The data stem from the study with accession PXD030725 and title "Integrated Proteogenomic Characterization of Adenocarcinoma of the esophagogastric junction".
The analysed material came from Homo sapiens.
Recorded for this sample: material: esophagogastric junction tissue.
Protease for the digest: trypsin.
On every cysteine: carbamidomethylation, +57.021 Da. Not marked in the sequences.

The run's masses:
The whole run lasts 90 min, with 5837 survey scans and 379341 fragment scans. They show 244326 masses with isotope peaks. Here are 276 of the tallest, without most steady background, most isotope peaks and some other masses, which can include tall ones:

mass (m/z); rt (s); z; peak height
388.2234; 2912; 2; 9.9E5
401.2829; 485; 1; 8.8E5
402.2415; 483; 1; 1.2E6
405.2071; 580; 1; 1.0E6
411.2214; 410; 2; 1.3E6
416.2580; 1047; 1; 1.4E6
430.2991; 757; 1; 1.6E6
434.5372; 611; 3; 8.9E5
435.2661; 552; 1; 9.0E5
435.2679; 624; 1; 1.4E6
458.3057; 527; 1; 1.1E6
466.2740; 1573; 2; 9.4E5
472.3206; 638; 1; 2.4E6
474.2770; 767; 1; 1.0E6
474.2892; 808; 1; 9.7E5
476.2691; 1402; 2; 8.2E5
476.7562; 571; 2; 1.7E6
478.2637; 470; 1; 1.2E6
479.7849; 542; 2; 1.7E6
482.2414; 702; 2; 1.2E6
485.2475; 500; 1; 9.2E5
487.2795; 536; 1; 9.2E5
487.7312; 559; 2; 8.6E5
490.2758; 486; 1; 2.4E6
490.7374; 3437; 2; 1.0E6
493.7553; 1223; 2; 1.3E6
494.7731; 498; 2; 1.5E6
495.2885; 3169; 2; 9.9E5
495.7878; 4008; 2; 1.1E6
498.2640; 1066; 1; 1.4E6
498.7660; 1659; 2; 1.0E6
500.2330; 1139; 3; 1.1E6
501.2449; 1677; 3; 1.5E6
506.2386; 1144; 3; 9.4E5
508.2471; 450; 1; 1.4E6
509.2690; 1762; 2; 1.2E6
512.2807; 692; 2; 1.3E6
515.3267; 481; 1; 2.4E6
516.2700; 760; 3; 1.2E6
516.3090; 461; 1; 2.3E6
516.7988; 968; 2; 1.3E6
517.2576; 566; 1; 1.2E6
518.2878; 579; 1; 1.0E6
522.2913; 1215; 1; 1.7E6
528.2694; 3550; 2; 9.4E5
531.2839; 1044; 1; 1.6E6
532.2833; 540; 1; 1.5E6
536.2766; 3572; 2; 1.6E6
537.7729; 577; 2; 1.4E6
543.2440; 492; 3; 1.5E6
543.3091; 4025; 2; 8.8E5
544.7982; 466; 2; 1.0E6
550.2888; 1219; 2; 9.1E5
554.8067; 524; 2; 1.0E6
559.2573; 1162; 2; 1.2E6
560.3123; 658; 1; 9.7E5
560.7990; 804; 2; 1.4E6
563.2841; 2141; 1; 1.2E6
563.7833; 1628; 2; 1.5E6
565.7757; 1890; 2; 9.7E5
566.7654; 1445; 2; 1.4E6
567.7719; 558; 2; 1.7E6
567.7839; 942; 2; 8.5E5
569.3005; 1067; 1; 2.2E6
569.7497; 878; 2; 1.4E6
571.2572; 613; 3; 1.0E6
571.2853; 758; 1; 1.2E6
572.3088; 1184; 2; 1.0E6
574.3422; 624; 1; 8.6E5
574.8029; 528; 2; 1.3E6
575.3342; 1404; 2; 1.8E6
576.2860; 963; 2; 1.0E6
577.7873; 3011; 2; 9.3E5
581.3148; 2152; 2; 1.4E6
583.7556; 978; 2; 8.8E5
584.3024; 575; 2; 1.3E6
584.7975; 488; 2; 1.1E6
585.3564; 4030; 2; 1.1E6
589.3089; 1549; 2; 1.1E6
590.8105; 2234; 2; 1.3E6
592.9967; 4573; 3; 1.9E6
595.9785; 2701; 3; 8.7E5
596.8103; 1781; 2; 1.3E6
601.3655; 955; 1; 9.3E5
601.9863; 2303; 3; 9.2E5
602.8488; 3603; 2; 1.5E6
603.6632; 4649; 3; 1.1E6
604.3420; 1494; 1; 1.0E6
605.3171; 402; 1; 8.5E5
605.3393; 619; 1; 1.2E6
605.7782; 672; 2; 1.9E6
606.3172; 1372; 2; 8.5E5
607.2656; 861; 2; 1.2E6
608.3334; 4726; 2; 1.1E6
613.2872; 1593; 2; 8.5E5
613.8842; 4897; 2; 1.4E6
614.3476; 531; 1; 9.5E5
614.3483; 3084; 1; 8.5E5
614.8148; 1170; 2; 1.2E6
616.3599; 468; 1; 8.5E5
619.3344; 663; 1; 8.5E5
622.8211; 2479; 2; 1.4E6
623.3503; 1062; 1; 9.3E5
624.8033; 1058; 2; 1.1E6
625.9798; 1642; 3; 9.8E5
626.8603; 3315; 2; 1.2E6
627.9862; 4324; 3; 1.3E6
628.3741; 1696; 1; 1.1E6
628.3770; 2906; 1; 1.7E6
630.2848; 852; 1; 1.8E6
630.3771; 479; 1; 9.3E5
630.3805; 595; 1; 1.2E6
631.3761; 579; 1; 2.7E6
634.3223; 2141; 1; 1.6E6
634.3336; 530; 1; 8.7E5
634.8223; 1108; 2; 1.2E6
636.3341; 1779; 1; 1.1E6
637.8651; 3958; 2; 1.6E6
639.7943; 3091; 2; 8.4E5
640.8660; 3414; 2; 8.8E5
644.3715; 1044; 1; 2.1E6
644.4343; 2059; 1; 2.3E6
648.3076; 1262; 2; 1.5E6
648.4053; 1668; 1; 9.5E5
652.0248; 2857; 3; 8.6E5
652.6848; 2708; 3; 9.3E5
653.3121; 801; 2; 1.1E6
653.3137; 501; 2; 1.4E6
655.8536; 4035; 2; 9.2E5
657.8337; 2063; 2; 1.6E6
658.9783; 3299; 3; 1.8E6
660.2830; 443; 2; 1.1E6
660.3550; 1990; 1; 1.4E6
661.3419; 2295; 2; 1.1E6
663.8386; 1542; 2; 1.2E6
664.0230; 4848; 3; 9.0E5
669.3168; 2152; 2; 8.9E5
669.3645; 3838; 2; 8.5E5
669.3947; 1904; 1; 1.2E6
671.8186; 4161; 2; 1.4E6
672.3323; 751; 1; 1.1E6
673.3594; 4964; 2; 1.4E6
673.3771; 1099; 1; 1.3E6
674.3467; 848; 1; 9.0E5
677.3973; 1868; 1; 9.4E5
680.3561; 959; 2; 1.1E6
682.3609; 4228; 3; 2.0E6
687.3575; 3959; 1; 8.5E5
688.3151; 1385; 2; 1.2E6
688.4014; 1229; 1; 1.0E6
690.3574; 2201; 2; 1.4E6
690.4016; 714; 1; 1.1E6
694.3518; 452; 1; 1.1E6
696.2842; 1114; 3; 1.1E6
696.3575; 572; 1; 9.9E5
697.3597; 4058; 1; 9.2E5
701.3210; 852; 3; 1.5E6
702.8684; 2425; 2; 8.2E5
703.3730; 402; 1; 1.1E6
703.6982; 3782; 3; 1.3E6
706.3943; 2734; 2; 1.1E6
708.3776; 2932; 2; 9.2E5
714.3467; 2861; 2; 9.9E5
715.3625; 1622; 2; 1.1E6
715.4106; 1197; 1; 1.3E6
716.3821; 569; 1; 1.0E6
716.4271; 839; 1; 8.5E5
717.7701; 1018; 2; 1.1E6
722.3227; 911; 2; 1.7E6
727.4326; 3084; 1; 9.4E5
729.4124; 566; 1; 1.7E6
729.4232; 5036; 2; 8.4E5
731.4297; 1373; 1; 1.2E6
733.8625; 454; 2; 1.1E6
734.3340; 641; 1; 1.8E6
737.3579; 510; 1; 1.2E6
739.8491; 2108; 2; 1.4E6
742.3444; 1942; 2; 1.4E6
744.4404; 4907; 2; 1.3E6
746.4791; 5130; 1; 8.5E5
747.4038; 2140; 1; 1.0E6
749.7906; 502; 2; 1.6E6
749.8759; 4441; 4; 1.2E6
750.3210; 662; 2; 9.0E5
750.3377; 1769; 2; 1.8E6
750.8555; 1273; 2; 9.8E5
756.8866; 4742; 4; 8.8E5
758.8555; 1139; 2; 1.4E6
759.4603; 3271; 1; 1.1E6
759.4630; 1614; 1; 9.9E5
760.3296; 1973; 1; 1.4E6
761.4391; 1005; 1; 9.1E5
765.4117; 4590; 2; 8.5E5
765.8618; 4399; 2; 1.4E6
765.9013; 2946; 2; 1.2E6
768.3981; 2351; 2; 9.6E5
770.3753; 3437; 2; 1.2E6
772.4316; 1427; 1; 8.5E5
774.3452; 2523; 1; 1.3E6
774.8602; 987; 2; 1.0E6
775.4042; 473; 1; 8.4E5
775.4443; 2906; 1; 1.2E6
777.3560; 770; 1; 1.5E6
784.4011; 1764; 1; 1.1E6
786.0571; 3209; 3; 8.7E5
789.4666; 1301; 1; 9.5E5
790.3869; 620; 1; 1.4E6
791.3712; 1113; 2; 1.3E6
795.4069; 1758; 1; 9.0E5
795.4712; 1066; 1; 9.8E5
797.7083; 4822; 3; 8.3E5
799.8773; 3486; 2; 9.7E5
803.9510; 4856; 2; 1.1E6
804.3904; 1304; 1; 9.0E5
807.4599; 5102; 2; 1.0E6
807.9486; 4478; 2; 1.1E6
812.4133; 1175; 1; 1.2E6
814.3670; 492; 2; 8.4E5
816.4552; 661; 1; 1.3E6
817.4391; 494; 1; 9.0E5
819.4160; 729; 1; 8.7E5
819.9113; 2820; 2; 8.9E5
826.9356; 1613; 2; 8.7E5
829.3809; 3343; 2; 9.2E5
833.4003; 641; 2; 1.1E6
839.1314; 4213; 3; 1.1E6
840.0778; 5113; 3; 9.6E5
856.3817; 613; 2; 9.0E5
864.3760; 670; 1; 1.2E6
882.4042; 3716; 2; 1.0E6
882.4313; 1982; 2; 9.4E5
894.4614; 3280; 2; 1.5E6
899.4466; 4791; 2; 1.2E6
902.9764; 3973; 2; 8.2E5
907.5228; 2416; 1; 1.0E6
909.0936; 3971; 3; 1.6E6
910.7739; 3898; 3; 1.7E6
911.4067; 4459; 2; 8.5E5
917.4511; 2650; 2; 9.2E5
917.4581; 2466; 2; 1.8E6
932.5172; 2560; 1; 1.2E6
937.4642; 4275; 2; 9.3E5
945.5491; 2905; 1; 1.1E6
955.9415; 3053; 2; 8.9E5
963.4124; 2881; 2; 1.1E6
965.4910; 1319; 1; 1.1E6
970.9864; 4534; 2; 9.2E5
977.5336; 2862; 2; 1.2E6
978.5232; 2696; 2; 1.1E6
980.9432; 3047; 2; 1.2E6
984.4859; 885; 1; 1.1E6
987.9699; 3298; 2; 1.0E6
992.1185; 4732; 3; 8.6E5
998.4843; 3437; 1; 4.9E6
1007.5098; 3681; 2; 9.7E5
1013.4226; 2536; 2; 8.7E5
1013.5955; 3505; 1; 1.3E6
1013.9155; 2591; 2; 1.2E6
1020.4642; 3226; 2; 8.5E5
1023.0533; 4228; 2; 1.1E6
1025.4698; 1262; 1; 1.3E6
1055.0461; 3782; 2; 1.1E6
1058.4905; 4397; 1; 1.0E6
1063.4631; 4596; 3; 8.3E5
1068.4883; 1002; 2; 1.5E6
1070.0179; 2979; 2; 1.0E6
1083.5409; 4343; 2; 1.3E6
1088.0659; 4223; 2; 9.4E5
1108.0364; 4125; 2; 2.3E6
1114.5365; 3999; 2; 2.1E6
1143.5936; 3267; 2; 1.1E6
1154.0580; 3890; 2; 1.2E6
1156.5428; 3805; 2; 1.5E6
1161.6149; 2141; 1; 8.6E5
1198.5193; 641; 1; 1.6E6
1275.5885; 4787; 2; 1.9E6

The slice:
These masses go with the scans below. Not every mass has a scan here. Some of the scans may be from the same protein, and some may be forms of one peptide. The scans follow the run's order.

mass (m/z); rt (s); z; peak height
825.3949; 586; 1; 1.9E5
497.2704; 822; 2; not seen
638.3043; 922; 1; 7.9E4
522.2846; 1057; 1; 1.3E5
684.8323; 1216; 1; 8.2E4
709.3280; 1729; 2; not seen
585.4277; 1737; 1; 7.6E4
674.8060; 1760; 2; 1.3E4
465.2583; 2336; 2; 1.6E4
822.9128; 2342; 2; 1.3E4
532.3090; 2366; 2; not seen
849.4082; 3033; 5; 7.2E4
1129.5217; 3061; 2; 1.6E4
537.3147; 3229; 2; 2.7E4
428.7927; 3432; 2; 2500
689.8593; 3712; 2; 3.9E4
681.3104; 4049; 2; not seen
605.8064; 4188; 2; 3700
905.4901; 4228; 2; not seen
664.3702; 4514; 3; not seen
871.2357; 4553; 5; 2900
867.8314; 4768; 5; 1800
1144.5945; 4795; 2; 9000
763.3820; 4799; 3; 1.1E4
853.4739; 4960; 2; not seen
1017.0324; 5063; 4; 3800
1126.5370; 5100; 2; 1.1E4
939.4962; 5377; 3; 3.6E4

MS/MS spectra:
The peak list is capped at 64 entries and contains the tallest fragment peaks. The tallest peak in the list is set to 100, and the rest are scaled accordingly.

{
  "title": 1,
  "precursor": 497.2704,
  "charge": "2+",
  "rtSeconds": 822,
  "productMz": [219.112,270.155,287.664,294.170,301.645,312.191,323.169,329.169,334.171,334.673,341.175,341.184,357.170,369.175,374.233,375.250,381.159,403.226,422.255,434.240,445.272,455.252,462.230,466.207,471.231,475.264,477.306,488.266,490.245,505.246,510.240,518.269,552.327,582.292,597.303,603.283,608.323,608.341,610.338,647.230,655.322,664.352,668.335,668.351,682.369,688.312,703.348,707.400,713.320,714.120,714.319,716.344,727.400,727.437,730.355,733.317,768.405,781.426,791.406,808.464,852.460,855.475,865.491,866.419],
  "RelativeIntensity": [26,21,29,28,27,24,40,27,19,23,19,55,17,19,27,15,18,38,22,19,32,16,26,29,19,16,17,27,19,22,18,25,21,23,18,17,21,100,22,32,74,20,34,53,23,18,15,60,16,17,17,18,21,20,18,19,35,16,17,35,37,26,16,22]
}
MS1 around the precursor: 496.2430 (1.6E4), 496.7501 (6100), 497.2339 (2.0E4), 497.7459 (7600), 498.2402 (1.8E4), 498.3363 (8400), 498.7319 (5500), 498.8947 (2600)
Fragment ions:
b4-NH3 369.18
y3 374.23
y4 445.27
VYAQ internal 462.23
precursor-H2O 2+ 488.27
b6-NH3 603.28
y5 608.34
y6 707.40
b7-H2O 730.36
y7 808.46
y8 865.49
Call: QGTVYAQVK
Match probability: 99%
Protein: Mitochondrial import inner membrane translocase subunit Tim21 (TIMM21, Q9BVV7)

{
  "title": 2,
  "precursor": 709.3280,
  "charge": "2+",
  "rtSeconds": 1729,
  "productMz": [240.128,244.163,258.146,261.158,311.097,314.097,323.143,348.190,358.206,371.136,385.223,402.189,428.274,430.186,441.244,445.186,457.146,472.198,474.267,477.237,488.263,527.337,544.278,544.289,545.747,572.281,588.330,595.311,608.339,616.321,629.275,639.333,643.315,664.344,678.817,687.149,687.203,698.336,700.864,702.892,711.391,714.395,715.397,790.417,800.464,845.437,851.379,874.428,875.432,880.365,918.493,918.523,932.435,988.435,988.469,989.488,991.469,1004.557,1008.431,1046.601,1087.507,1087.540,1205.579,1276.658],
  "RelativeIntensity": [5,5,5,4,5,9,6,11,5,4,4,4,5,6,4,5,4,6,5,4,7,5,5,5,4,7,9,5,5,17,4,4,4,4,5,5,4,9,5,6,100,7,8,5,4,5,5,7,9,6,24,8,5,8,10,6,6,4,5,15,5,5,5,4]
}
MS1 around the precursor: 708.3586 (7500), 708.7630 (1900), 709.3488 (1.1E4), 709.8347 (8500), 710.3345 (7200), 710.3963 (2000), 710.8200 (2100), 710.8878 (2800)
Fragment ions:
y2 244.16
b3-NH3 314.10
y3 358.21
y9 2+ 544.28
y4 544.29
y6 714.40
y7 874.43
y8 988.47
y9 1087.54
Call: SQDVNCVAWNPK
Match probability: 90%
Protein: Probable cytosolic iron-sulfur protein assembly protein CIAO1 (CIAO1, O76071)

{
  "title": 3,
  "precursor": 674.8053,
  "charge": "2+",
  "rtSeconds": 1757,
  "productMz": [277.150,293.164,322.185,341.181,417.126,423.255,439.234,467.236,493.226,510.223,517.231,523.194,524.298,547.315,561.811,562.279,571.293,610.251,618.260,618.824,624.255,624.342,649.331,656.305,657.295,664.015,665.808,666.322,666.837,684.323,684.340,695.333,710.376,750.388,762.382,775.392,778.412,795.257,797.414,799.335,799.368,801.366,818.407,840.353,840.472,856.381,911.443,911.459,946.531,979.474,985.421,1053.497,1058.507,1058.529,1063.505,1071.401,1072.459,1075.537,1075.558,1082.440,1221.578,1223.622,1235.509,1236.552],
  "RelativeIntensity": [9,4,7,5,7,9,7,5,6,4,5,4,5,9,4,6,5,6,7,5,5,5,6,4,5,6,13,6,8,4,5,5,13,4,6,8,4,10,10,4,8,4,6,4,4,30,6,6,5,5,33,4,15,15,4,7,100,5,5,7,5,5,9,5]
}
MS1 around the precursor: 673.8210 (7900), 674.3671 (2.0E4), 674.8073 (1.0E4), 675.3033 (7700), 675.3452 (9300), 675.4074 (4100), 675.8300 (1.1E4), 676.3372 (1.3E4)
Fragment ions:
b2 277.15
y3 423.26
b4 493.23
y4 524.30
y10 2+ 618.26
precursor-H2O 2+ 665.81
y5-H2O 666.32
y5 684.34
y6 799.37
y7 856.38
y8 985.42
b9-H2O 1071.40
y9 1072.46
y10 1235.51
Call: LYSEGDCTYLK
Match probability: 99%
Protein: Methylcrotonoyl-CoA carboxylase subunit alpha, mitochondrial (MCCC1, Q96RQ3)

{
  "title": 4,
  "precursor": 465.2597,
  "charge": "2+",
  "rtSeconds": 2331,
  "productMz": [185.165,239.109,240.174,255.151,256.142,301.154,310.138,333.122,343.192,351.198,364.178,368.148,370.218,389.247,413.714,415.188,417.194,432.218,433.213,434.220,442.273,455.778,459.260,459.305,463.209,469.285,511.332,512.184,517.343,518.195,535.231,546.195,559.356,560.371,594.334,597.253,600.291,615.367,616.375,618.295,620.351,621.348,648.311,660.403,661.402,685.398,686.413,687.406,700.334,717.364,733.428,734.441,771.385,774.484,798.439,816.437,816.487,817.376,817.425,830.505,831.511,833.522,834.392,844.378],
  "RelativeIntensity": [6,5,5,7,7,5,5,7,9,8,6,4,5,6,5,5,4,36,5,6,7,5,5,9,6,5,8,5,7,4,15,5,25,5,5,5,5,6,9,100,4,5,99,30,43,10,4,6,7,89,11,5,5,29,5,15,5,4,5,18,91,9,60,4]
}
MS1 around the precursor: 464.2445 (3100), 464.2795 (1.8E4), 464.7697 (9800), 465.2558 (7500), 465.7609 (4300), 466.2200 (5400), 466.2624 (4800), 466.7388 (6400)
Fragment ions:
a2 185.17
y4-NH3 415.19
y4 432.22
y5-H2O 600.29
y5 618.30
y6-NH3 700.33
y6 717.36
y7-H2O 798.44
y7 816.44
Call: LVVWAADR
Match probability: 80%
Also possible: other, 20%
Protein: Methylcrotonoyl-CoA carboxylase subunit alpha, mitochondrial (MCCC1, Q96RQ3), if the peptide is right

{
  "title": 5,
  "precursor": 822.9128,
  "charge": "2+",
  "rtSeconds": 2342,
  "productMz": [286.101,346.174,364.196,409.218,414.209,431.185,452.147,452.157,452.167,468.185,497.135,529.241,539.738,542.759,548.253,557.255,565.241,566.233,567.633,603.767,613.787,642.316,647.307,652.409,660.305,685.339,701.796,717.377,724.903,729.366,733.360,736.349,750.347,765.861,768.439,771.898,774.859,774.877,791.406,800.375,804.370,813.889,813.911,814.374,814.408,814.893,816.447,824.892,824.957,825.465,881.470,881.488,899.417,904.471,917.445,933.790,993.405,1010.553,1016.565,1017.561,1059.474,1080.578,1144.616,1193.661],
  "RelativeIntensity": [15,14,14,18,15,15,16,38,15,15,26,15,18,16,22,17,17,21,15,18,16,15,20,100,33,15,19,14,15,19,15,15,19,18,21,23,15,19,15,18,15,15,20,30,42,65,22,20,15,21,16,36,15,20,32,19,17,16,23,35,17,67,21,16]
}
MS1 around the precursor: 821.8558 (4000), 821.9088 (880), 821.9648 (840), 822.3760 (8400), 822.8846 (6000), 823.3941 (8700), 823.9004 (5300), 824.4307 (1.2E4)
Fragment ions:
b3 452.16
b4 565.24
y6 652.41
precursor-H2O 2+ 813.91
precursor-NH3 2+ 814.41
y8 881.49
b8 993.41
y10 1080.58
y11 1193.66
Call: YCQIAQNDPGPILR
Match probability: 90%
Protein: TPR and ankyrin repeat-containing protein 1 (TRANK1, O15050)

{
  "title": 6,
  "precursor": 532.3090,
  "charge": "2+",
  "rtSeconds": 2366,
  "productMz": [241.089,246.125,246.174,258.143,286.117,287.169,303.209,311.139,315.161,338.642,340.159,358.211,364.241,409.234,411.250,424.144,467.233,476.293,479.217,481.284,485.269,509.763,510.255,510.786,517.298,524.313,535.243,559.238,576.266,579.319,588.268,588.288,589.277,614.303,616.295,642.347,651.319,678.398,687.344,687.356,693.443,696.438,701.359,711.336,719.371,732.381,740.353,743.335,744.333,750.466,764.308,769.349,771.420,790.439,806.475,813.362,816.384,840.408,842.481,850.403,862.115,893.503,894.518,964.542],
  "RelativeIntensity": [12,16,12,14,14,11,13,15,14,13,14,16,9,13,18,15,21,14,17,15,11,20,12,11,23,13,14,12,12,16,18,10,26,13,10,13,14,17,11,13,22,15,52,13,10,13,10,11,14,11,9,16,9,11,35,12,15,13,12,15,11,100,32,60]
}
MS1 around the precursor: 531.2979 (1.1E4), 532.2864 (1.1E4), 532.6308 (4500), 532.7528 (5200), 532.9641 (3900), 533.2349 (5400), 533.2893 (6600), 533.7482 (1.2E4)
Fragment ions:
b3 258.14
a4 287.17
b4 315.16
b6 485.27
y8 806.48
y9 893.50
y10 964.54
Call: VASGGIIGYVK
Match probability: 99%
Protein: Transmembrane protein 14C (TMEM14C, Q9P0S9)

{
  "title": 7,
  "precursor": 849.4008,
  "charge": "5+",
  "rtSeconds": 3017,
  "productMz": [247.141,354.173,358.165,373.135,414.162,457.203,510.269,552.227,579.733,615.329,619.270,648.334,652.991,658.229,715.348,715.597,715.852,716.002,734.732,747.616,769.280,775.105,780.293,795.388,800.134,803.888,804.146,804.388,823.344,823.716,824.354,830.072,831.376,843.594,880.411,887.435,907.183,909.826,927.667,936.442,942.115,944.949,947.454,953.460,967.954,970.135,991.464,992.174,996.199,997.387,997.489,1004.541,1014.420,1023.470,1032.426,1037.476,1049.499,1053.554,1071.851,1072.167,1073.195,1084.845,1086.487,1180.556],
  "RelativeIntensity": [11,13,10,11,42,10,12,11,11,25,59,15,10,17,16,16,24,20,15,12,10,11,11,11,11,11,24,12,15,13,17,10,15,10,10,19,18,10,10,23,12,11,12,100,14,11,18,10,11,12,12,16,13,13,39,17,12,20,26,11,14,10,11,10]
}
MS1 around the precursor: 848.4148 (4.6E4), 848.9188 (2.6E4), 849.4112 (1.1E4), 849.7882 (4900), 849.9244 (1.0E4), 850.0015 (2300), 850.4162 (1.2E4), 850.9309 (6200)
Fragment ions:
b2 247.14
QED internal 373.14
DPNS internal 414.16
QDVN internal 457.20
y5 615.33
b5 619.27
y14-H2O 2+ 804.39
y23 3+ 887.44
y25 3+ 953.46
b9-H2O 1014.42
b9 1032.43
Call: VFQEDPNSDPQQPTFSLTAHLHQAHSQDVNCVAWNPK
Match probability: 60%
Also possible: other, 40%
Protein: Probable cytosolic iron-sulfur protein assembly protein CIAO1 (CIAO1, O76071), if the peptide is right

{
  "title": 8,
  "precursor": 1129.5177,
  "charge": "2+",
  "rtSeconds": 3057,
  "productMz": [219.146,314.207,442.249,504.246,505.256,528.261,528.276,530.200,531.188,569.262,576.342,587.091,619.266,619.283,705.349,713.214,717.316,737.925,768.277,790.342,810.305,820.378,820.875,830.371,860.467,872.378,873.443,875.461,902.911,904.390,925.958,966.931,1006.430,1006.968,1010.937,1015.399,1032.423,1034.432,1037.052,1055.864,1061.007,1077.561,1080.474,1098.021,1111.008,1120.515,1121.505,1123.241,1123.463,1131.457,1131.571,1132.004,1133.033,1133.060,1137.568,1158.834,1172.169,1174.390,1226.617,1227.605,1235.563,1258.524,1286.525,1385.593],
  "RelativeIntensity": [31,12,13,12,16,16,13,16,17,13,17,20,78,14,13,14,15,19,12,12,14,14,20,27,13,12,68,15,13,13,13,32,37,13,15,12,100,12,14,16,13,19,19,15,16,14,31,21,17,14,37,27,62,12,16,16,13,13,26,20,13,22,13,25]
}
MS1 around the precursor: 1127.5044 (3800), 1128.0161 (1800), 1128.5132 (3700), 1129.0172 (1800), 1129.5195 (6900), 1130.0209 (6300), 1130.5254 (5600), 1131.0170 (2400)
Fragment ions:
a2 219.15
b4 504.25
y5 528.28
b5 619.27
y15 2+ 820.38
y15 2+ 13C 820.88
b7 830.37
y8 873.44
b9-NH3 1015.40
b9 1032.42
precursor-H2O 2+ 1120.52
y11 1226.62
b12 1385.59
Call: VFQEDPNSDPQQPTFSLTAH
Match probability: 75%
Also possible: other, 25%
Protein: Probable cytosolic iron-sulfur protein assembly protein CIAO1 (CIAO1, O76071), if the peptide is right

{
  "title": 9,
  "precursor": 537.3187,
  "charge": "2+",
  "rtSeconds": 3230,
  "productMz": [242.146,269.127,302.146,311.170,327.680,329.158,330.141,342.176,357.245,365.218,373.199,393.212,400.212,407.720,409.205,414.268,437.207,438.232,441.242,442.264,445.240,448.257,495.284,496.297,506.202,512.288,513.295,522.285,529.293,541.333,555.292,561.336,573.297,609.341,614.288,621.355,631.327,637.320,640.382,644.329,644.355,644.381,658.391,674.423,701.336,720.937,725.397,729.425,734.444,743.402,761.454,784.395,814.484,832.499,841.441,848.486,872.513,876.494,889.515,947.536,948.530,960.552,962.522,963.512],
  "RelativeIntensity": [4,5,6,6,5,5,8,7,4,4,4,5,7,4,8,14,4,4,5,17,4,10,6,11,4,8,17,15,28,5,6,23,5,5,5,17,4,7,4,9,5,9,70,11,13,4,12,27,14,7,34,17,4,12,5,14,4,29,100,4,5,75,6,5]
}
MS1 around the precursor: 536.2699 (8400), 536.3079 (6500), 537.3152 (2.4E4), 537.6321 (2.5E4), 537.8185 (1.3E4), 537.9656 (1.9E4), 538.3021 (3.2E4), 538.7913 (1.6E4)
Fragment ions:
b3 242.15
b5 400.21
y4 448.26
b6-H2O 495.28
b6 513.30
y5 561.34
y6 674.42
y7 761.45
y8-H2O 814.48
y8 832.50
y9 889.52
y10 960.55
Call: IAGASLLMVAK
Match probability: 99%
Protein: Transmembrane protein 14C (TMEM14C, Q9P0S9)

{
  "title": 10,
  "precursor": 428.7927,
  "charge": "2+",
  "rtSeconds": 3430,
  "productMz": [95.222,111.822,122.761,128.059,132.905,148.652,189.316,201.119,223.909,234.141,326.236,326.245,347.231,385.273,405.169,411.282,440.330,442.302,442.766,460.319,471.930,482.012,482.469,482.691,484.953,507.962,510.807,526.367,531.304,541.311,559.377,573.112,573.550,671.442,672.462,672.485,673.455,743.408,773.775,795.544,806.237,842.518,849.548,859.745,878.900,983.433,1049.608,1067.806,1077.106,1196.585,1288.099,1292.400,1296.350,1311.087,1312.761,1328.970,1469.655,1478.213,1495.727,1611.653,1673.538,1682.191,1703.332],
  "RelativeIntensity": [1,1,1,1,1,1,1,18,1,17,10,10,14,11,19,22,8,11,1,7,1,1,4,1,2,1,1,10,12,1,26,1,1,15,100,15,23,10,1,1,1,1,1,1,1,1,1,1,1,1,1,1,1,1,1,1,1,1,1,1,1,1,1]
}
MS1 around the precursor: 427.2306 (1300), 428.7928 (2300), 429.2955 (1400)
Fragment ions:
y2 234.14
ILV internal 326.25
y3 347.23
y4-H2O 442.30
y4 460.32
y5 559.38
y6 672.46
Call: AILVLLSK
Match probability: 99%
Protein: MHC class II regulatory factor RFX1 (RFX1, P22670)

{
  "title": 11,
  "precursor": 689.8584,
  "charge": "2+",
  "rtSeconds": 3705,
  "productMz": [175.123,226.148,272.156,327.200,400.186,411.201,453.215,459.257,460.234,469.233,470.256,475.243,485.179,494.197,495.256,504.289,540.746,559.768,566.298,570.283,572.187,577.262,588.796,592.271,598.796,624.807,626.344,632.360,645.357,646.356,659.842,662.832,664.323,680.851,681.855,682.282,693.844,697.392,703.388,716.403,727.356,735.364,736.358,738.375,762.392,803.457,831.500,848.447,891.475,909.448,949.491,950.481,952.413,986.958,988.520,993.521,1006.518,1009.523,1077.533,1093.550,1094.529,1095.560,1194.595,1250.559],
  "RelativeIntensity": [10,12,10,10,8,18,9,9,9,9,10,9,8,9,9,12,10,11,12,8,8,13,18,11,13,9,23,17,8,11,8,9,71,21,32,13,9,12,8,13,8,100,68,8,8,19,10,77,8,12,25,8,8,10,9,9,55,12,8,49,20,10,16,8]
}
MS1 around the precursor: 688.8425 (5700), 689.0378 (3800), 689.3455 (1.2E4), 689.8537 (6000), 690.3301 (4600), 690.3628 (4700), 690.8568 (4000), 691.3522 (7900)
Fragment ions:
y9 2+ 475.24
y10-NH3 2+ 495.26
y12-H2O 2+ 588.80
y13-NH3 2+ 624.81
b7-H2O 626.34
y6 664.32
precursor-H2O 2+ 680.85
b8-H2O 697.39
y7 735.36
y8 848.45
y9 949.49
y10-H2O 988.52
y10 1006.52
y11 1093.55
y12 1194.60
Call: LATSGTLAGIMGMR
Match probability: 99%
Protein: Transmembrane protein 14C (TMEM14C, Q9P0S9)

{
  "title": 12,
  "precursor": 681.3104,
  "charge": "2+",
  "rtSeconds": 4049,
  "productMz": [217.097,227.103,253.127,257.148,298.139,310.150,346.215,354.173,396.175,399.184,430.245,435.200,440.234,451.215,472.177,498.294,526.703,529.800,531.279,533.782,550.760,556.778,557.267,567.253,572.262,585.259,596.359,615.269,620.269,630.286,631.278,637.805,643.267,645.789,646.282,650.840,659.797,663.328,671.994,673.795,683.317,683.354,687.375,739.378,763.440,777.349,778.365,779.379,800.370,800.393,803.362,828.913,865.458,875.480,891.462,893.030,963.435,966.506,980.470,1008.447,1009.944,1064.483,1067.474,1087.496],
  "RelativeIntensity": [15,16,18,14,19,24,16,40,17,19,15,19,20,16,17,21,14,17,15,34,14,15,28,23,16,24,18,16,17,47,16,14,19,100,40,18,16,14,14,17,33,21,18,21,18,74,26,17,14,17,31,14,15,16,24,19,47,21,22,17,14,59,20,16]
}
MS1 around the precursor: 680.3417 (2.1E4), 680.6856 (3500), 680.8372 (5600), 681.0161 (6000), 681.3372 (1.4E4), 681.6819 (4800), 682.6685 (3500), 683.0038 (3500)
Fragment ions:
y2 253.13
b3 298.14
y3 354.17
b4 399.18
TWF internal 435.20
a5 557.27
b5-H2O 567.25
b5 585.26
y5 630.29
y10 2+ 645.79
y6 777.35
y7 963.44
b8 1008.45
y8 1064.48
Call: APETWFEFTPH
Match probability: 99%
Protein: Cytosolic phospholipase A2 gamma (PLA2G4C, Q9UP65)

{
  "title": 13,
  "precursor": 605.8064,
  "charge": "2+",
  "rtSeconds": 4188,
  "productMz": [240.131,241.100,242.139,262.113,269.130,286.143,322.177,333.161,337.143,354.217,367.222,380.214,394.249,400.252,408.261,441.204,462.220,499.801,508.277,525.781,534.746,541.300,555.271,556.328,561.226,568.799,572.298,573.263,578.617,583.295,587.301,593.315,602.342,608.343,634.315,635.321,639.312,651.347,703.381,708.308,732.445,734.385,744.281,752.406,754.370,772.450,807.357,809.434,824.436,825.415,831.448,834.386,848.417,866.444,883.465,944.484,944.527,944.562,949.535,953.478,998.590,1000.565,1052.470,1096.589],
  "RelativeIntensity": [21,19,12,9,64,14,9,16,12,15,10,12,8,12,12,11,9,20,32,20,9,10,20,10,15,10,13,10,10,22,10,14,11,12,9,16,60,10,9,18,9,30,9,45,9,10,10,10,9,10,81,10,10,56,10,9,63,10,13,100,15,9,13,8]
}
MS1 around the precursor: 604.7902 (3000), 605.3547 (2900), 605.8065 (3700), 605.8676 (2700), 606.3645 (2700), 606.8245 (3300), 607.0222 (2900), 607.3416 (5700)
Fragment ions:
b3-H2O 240.13
b5-H2O 441.20
y4 508.28
b6-NH3 555.27
b6 572.30
y5 639.31
y6-H2O 734.39
y6 752.41
y7-H2O 848.42
y7 866.44
y8 953.48
Call: GSLSNLMDFVK
Match probability: 99%
Protein: Cytosolic phospholipase A2 gamma (PLA2G4C, Q9UP65)

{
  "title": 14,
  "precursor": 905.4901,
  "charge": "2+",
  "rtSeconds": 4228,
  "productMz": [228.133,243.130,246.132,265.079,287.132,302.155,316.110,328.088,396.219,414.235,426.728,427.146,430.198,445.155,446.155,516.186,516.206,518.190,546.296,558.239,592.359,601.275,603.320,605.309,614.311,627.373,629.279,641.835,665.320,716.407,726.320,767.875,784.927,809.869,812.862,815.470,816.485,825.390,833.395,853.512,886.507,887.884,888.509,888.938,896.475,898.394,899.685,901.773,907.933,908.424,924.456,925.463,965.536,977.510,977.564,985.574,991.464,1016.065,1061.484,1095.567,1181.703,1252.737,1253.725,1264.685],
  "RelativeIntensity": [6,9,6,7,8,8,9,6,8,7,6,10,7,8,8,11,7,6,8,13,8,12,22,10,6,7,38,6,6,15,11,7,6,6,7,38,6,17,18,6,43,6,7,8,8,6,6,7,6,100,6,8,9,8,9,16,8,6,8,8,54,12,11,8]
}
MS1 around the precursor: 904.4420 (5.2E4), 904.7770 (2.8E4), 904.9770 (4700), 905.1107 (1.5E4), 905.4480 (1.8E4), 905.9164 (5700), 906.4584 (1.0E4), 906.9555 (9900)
Fragment ions:
GGL internal 228.13
b2 243.13
EADE internal 445.16
y6 546.30
b5 558.24
y7 603.32
b6 629.28
y8 716.41
b7 726.32
y9 815.47
b8 825.39
y10 886.51
precursor-H2O 2+ 896.48
b9 924.46
b10-H2O 977.51
y11 985.57
y13 1181.70
y14 1252.74
b13 1264.69
Call: IEADEAPVVAVLGSGGGLR
Match probability: 99%
Protein: Cytosolic phospholipase A2 gamma (PLA2G4C, Q9UP65)

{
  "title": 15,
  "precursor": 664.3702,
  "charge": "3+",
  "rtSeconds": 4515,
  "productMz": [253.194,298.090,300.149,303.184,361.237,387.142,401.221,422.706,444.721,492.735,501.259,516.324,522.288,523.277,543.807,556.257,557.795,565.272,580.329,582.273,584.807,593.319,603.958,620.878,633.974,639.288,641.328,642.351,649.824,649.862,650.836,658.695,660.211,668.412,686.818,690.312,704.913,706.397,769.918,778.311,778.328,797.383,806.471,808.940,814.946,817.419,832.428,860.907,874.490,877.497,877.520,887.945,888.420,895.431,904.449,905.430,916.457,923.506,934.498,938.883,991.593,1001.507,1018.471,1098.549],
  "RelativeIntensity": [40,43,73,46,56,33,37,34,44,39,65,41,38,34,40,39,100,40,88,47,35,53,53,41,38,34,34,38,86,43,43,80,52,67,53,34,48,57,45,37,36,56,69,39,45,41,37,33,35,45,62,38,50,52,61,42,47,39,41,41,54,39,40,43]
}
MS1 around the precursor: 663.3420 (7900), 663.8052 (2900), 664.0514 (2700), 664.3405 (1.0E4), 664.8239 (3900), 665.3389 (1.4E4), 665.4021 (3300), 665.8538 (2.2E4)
Fragment ions:
b8 2+ 444.72
b9 2+ 501.26
b10 2+ 557.80
b11-NH3 2+ 584.81
b11 2+ 593.32
y11 2+ 620.88
b12 2+ 649.86
precursor-NH3 3+ 658.70
y12-H2O 2+ 668.41
b13 2+ 706.40
y7 806.47
b15-NH3 2+ 814.95
y16 2+ 874.49
y8 877.52
b8 888.42
y17-NH3 2+ 923.51
b9 1001.51
Call: KDDAHALHLLALLFSAQK
Match probability: 90%
Protein: Tetratricopeptide repeat protein 7A (TTC7A, Q9ULT0)

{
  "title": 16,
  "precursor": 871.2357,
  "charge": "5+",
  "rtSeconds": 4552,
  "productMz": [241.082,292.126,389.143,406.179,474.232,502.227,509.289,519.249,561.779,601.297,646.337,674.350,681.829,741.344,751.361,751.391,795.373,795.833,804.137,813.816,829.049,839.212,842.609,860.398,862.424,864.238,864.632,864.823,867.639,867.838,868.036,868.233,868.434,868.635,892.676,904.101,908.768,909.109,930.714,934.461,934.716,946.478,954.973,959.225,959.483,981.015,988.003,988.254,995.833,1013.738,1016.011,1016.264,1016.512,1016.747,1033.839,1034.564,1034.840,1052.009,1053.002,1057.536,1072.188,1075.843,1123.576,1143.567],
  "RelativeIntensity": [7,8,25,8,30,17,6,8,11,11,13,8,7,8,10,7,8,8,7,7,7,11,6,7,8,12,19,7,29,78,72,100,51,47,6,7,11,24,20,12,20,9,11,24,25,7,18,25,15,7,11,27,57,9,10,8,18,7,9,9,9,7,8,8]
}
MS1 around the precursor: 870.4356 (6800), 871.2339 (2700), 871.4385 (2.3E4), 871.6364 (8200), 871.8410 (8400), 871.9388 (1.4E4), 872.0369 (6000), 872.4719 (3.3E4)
Fragment ions:
b2 292.13
b3-NH3 389.14
b3 406.18
b4-NH3 502.23
b4 519.25
y9 2+ 561.78
b5-NH3 601.30
y5 646.34
y21 3+ 795.37
precursor-H2O 5+ 867.64
precursor-NH3 5+ 867.84
precursor-NH3 5+ 13C 868.04
precursor-NH3 5+ 13C2 868.23
precursor-NH3 5+ 13C3 868.43
y24 3+ 908.77
y24 3+ 13C 909.11
y25 3+ 946.48
y27 3+ 1033.84
y18 2+ 1052.01
Call: QYNIVGLHTNIDFLLNLSGHPEFEAGNVHTDFIPQHHK
Match probability: 90%
Protein: Methylcrotonoyl-CoA carboxylase subunit alpha, mitochondrial (MCCC1, Q96RQ3)

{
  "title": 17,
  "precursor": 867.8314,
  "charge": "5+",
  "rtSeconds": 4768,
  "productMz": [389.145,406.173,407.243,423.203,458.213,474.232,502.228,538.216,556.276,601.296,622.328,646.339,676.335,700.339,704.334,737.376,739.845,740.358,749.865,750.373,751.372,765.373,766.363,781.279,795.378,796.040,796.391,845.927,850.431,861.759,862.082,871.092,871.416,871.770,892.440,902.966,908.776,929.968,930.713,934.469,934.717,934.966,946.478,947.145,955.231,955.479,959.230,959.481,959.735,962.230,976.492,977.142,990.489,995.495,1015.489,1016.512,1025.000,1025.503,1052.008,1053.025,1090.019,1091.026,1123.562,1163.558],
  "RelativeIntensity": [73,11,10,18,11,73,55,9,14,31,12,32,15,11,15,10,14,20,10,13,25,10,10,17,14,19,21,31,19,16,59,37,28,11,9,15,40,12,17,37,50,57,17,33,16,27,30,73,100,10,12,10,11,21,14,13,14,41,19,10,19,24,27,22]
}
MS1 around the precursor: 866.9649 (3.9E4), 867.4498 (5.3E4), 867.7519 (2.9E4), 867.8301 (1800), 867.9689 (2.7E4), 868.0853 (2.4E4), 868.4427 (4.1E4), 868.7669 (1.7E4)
Against scan 16, this peptide measures about 17.02 Da lighter. Shared peaks include that scan's y5, y18 2+, y21 3+, y24 3+ and y25 3+. Shifted by that mass: that scan's b4 to 502.23.
Fragment ions:
b3 389.15
a4 474.23
b4 502.23
b5 601.30
y5 646.34
b12 2+ 676.34
b13 2+ 749.87
b13 2+ 13C 750.37
y13 2+ 765.37
y20 3+ 766.36
y21 3+ 795.38
y23 3+ 871.09
y24 3+ 908.78
y25 3+ 946.48
y26 3+ 995.50
y18 2+ 1052.01
b10 1123.56
Call: [-17.0265]-QYNIVGLHTNIDFLLNLSGHPEFEAGNVHTDFIPQHHK
Match probability: 90%
Protein: Methylcrotonoyl-CoA carboxylase subunit alpha, mitochondrial (MCCC1, Q96RQ3)

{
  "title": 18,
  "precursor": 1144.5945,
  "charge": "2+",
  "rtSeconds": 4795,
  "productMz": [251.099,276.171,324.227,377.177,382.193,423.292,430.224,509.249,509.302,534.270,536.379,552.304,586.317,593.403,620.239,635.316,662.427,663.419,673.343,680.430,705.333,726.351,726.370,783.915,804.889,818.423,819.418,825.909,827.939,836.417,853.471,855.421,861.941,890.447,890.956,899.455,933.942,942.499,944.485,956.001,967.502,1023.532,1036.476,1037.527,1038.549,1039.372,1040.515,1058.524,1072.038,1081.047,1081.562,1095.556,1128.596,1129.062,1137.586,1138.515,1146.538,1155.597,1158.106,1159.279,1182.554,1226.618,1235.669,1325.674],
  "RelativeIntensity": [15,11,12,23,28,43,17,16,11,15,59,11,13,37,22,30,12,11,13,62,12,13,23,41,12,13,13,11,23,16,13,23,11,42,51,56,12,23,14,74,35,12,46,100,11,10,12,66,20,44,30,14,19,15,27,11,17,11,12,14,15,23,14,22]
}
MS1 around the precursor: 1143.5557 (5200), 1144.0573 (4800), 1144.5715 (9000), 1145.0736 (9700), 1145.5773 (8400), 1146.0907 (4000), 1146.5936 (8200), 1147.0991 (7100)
Fragment ions:
PLI internal 324.23
b4 423.29
y4 534.27
b5 536.38
b6 593.40
y5 635.32
b7-H2O 662.43
b7 680.43
y13 2+ 804.89
y18-H2O 2+ 1037.53
y8 1040.52
Call: VPLILGSPEDVQEYLTCVQK
Match probability: 90%
Protein: Fructose-1,6-bisphosphatase isozyme 2 (FBP2, O00757)

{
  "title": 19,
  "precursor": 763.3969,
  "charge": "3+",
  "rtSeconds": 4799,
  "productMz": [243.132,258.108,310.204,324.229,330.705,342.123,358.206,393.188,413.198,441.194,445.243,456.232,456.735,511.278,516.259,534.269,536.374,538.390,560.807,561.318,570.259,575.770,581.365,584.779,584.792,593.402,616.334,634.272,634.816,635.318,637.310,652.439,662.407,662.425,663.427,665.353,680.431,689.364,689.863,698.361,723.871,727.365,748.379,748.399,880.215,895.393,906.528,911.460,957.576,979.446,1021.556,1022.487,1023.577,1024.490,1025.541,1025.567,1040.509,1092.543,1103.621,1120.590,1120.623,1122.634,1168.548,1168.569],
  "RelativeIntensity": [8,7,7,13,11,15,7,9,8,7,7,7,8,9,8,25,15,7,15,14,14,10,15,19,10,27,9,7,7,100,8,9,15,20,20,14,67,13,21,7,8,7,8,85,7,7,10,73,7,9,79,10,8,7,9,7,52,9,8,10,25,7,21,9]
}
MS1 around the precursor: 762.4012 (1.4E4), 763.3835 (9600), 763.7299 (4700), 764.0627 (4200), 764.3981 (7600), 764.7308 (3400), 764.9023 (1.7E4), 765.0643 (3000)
Same neutral mass as scan 18, at another charge and at about the same time. The peaks in common include scan 18's b5, b6, b7, y4, y5 and y8.
Fragment ions:
QE internal 258.11
PLI internal 324.23
PEDV internal 441.19
y7 2+ 456.23
y7 2+ 13C 456.74
y4-H2O 516.26
y4 534.27
b5 536.37
PLILGS internal 581.37
y9 2+ 584.79
b6 593.40
y5 635.32
a7 652.44
b7-H2O 662.43
b7 680.43
y6 748.40
b9 906.53
y7 911.46
b10 1021.56
y8-H2O 1022.49
y8 1040.51
b11 1120.62
y9 1168.57
Call: VPLILGSPEDVQEYLTCVQK
Match probability: 98%
Protein: Fructose-1,6-bisphosphatase isozyme 2 (FBP2, O00757)

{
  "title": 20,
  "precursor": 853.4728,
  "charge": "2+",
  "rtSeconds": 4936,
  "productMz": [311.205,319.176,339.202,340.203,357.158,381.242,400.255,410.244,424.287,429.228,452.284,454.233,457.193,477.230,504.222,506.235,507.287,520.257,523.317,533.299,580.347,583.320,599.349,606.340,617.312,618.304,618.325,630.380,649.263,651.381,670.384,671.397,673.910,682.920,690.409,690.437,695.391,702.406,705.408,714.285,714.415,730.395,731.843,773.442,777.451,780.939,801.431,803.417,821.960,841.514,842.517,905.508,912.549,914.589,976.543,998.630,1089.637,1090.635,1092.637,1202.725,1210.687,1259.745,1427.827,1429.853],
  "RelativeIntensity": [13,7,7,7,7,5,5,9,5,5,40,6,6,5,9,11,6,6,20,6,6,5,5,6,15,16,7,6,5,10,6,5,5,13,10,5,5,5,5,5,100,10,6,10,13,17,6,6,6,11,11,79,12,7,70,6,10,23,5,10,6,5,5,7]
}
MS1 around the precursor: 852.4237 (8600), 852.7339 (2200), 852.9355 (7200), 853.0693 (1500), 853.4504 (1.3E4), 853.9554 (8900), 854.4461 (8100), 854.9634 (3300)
Fragment ions:
PAGL internal 339.20
MPAG internal 357.16
y4-CH4SO 400.26
PAGLI internal 452.28
b5 504.22
b6 617.31
y13 2+ 630.38
y6 690.41
y15-H2O 2+ 705.41
y15 2+ 714.42
b7 730.40
a8 773.44
y7 777.45
b8 801.43
y9-CH4SO 841.51
y9-CH4SO 13C 842.52
y9 905.51
y10-CH4SO 912.55
y10 976.54
y11 1089.64
y12 1202.73
y13 1259.75
y15 1427.83
Call: FMPAGLIAGASLLM[+15.9949]VAK
Match probability: 99%
Protein: Transmembrane protein 14C (TMEM14C, Q9P0S9)

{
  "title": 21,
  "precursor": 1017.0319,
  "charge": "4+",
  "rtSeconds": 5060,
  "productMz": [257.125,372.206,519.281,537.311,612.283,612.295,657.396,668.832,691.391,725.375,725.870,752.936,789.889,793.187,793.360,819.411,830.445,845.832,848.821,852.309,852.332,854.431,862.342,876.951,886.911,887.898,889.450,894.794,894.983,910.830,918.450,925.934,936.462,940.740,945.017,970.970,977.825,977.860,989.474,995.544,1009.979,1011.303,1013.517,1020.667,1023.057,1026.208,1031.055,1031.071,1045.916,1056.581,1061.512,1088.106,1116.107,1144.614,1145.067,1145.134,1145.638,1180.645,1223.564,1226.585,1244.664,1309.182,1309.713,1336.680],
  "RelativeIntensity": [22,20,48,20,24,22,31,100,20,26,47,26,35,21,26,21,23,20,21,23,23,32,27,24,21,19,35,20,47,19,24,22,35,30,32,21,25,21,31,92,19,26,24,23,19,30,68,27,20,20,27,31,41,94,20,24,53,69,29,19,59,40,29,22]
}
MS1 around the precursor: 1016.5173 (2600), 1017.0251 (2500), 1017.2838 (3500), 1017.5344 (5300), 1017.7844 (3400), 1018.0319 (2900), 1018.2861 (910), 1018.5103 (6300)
Fragment ions:
QAG internal 257.13
b4 519.28
PVAYII internal 657.40
b6 793.36
y17 2+ 945.02
b8 989.47
y18 2+ 995.54
y29 3+ 1026.21
y19 2+ 1031.06
y21 2+ 1116.11
y22 2+ 1144.61
b10 1223.56
b11 1336.68
Call: LLYECNPVAYIIEQAGGLATTGTQPVLDVKPEAIHQR
Match probability: 90%
Protein: Fructose-1,6-bisphosphatase isozyme 2 (FBP2, O00757)

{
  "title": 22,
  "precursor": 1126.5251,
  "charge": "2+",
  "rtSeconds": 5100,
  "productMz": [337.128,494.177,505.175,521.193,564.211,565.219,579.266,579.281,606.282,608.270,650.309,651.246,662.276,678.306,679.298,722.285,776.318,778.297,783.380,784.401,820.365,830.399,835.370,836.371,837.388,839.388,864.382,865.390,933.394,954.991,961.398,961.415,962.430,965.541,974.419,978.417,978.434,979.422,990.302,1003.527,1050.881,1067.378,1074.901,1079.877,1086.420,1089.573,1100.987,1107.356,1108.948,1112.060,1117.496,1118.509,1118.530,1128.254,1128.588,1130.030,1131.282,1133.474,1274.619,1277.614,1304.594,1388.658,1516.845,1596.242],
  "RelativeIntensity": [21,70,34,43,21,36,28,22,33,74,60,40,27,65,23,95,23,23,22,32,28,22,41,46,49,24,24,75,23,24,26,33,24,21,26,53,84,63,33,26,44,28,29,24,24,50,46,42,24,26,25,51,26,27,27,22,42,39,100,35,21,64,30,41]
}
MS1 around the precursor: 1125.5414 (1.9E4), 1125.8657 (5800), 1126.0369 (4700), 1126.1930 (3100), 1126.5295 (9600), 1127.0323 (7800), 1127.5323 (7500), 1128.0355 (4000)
Fragment ions:
b3 494.18
y5 564.21
a5 650.31
y6 651.25
b5 678.31
y7 722.29
y8 835.37
b6 864.38
b7-NH3 961.40
b7 978.43
precursor-H2O 2+ 1117.50
y13 1274.62
b11 1304.59
y14 1388.66
Call: CWFLAWNPAGTLLASCGGDR
Match probability: 90%
Protein: Probable cytosolic iron-sulfur protein assembly protein CIAO1 (CIAO1, O76071)

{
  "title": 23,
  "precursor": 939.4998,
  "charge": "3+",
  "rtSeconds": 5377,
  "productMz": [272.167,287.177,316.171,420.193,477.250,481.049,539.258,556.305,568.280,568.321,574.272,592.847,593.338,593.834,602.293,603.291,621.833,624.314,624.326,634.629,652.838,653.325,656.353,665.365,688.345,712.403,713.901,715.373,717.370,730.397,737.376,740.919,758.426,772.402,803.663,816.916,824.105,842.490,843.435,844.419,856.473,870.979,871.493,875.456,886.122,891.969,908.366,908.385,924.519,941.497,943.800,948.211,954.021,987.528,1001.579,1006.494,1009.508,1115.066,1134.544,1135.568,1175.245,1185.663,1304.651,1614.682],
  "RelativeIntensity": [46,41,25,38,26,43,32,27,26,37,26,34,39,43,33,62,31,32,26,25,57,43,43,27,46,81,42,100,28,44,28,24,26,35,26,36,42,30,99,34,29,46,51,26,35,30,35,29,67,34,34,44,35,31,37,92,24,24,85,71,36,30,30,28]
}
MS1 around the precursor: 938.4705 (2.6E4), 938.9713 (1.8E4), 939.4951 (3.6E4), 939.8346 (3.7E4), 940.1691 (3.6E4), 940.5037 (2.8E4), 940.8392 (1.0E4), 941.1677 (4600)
Fragment ions:
y2 272.17
y5 602.29
y11 2+ 624.33
y12 2+ 652.84
b8-H2O 665.37
y13 2+ 688.35
y6 715.37
y16 2+ 816.92
y7 843.44
b11 924.52
y8 1006.49
y10 1134.54
y12 1304.65
Call: AGSVPSLAAGLLFGSLAGLGAYQLSQDPR
Match probability: 90%
Protein: Transmembrane protein 14C (TMEM14C, Q9P0S9)

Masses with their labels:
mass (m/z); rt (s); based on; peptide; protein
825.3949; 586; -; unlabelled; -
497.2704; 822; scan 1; QGTVYAQVK; TIMM21
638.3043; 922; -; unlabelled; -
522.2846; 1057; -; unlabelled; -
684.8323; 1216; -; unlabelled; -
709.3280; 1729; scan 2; SQDVNCVAWNPK; CIAO1
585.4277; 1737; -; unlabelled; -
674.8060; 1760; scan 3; LYSEGDCTYLK; MCCC1
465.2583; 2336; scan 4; LVVWAADR (uncertain); MCCC1, if the peptide is right
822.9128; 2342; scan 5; YCQIAQNDPGPILR; TRANK1
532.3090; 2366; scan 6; VASGGIIGYVK; TMEM14C
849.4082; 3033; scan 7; VFQEDPNSDPQQPTFSLTAHLHQAHSQDVNCVAWNPK (uncertain); CIAO1, if the peptide is right
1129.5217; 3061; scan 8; VFQEDPNSDPQQPTFSLTAH (uncertain); CIAO1, if the peptide is right
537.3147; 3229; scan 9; IAGASLLMVAK; TMEM14C
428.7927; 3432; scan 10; AILVLLSK; RFX1
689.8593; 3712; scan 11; LATSGTLAGIMGMR; TMEM14C
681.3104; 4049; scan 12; APETWFEFTPH; PLA2G4C
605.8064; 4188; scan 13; GSLSNLMDFVK; PLA2G4C
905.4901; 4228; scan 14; IEADEAPVVAVLGSGGGLR; PLA2G4C
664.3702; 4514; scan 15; KDDAHALHLLALLFSAQK; TTC7A
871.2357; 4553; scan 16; QYNIVGLHTNIDFLLNLSGHPEFEAGNVHTDFIPQHHK; MCCC1
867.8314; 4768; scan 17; [-17.0265]-QYNIVGLHTNIDFLLNLSGHPEFEAGNVHTDFIPQHHK; MCCC1
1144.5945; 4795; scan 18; VPLILGSPEDVQEYLTCVQK; FBP2
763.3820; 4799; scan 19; VPLILGSPEDVQEYLTCVQK; FBP2
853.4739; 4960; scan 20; FMPAGLIAGASLLM[+15.9949]VAK; TMEM14C
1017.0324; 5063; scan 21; LLYECNPVAYIIEQAGGLATTGTQPVLDVKPEAIHQR; FBP2
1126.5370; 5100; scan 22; CWFLAWNPAGTLLASCGGDR; CIAO1
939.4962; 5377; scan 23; AGSVPSLAAGLLFGSLAGLGAYQLSQDPR; TMEM14C

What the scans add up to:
- Scans 2 and 22: 2 peptides of Probable cytosolic iron-sulfur protein assembly protein CIAO1 (CIAO1, O76071). These scans cover residues 19-38 and 303-314 of its 339 residues. Scans 7 and 8 may belong here too.
- Scans 3, 16 and 17: 2 peptides of Methylcrotonoyl-CoA carboxylase subunit alpha, mitochondrial (MCCC1, Q96RQ3). These scans cover residues 457-494 and 589-599 of its 725 residues. Scan 4 may belong here too.
- Scans 6, 9, 11, 20 and 23: 5 peptides of Transmembrane protein 14C (TMEM14C, Q9P0S9). These scans cover residues 21-60, 66-79 and 86-102 of its 112 residues.
- Scans 12, 13 and 14: 3 peptides of Cytosolic phospholipase A2 gamma (PLA2G4C, Q9UP65). These scans cover residues 36-54, 188-198 and 336-346 of its 541 residues.
- Scans 18, 19 and 21: 2 peptides of Fructose-1,6-bisphosphatase isozyme 2 (FBP2, O00757). These scans cover residues 278-334 of its 339 residues.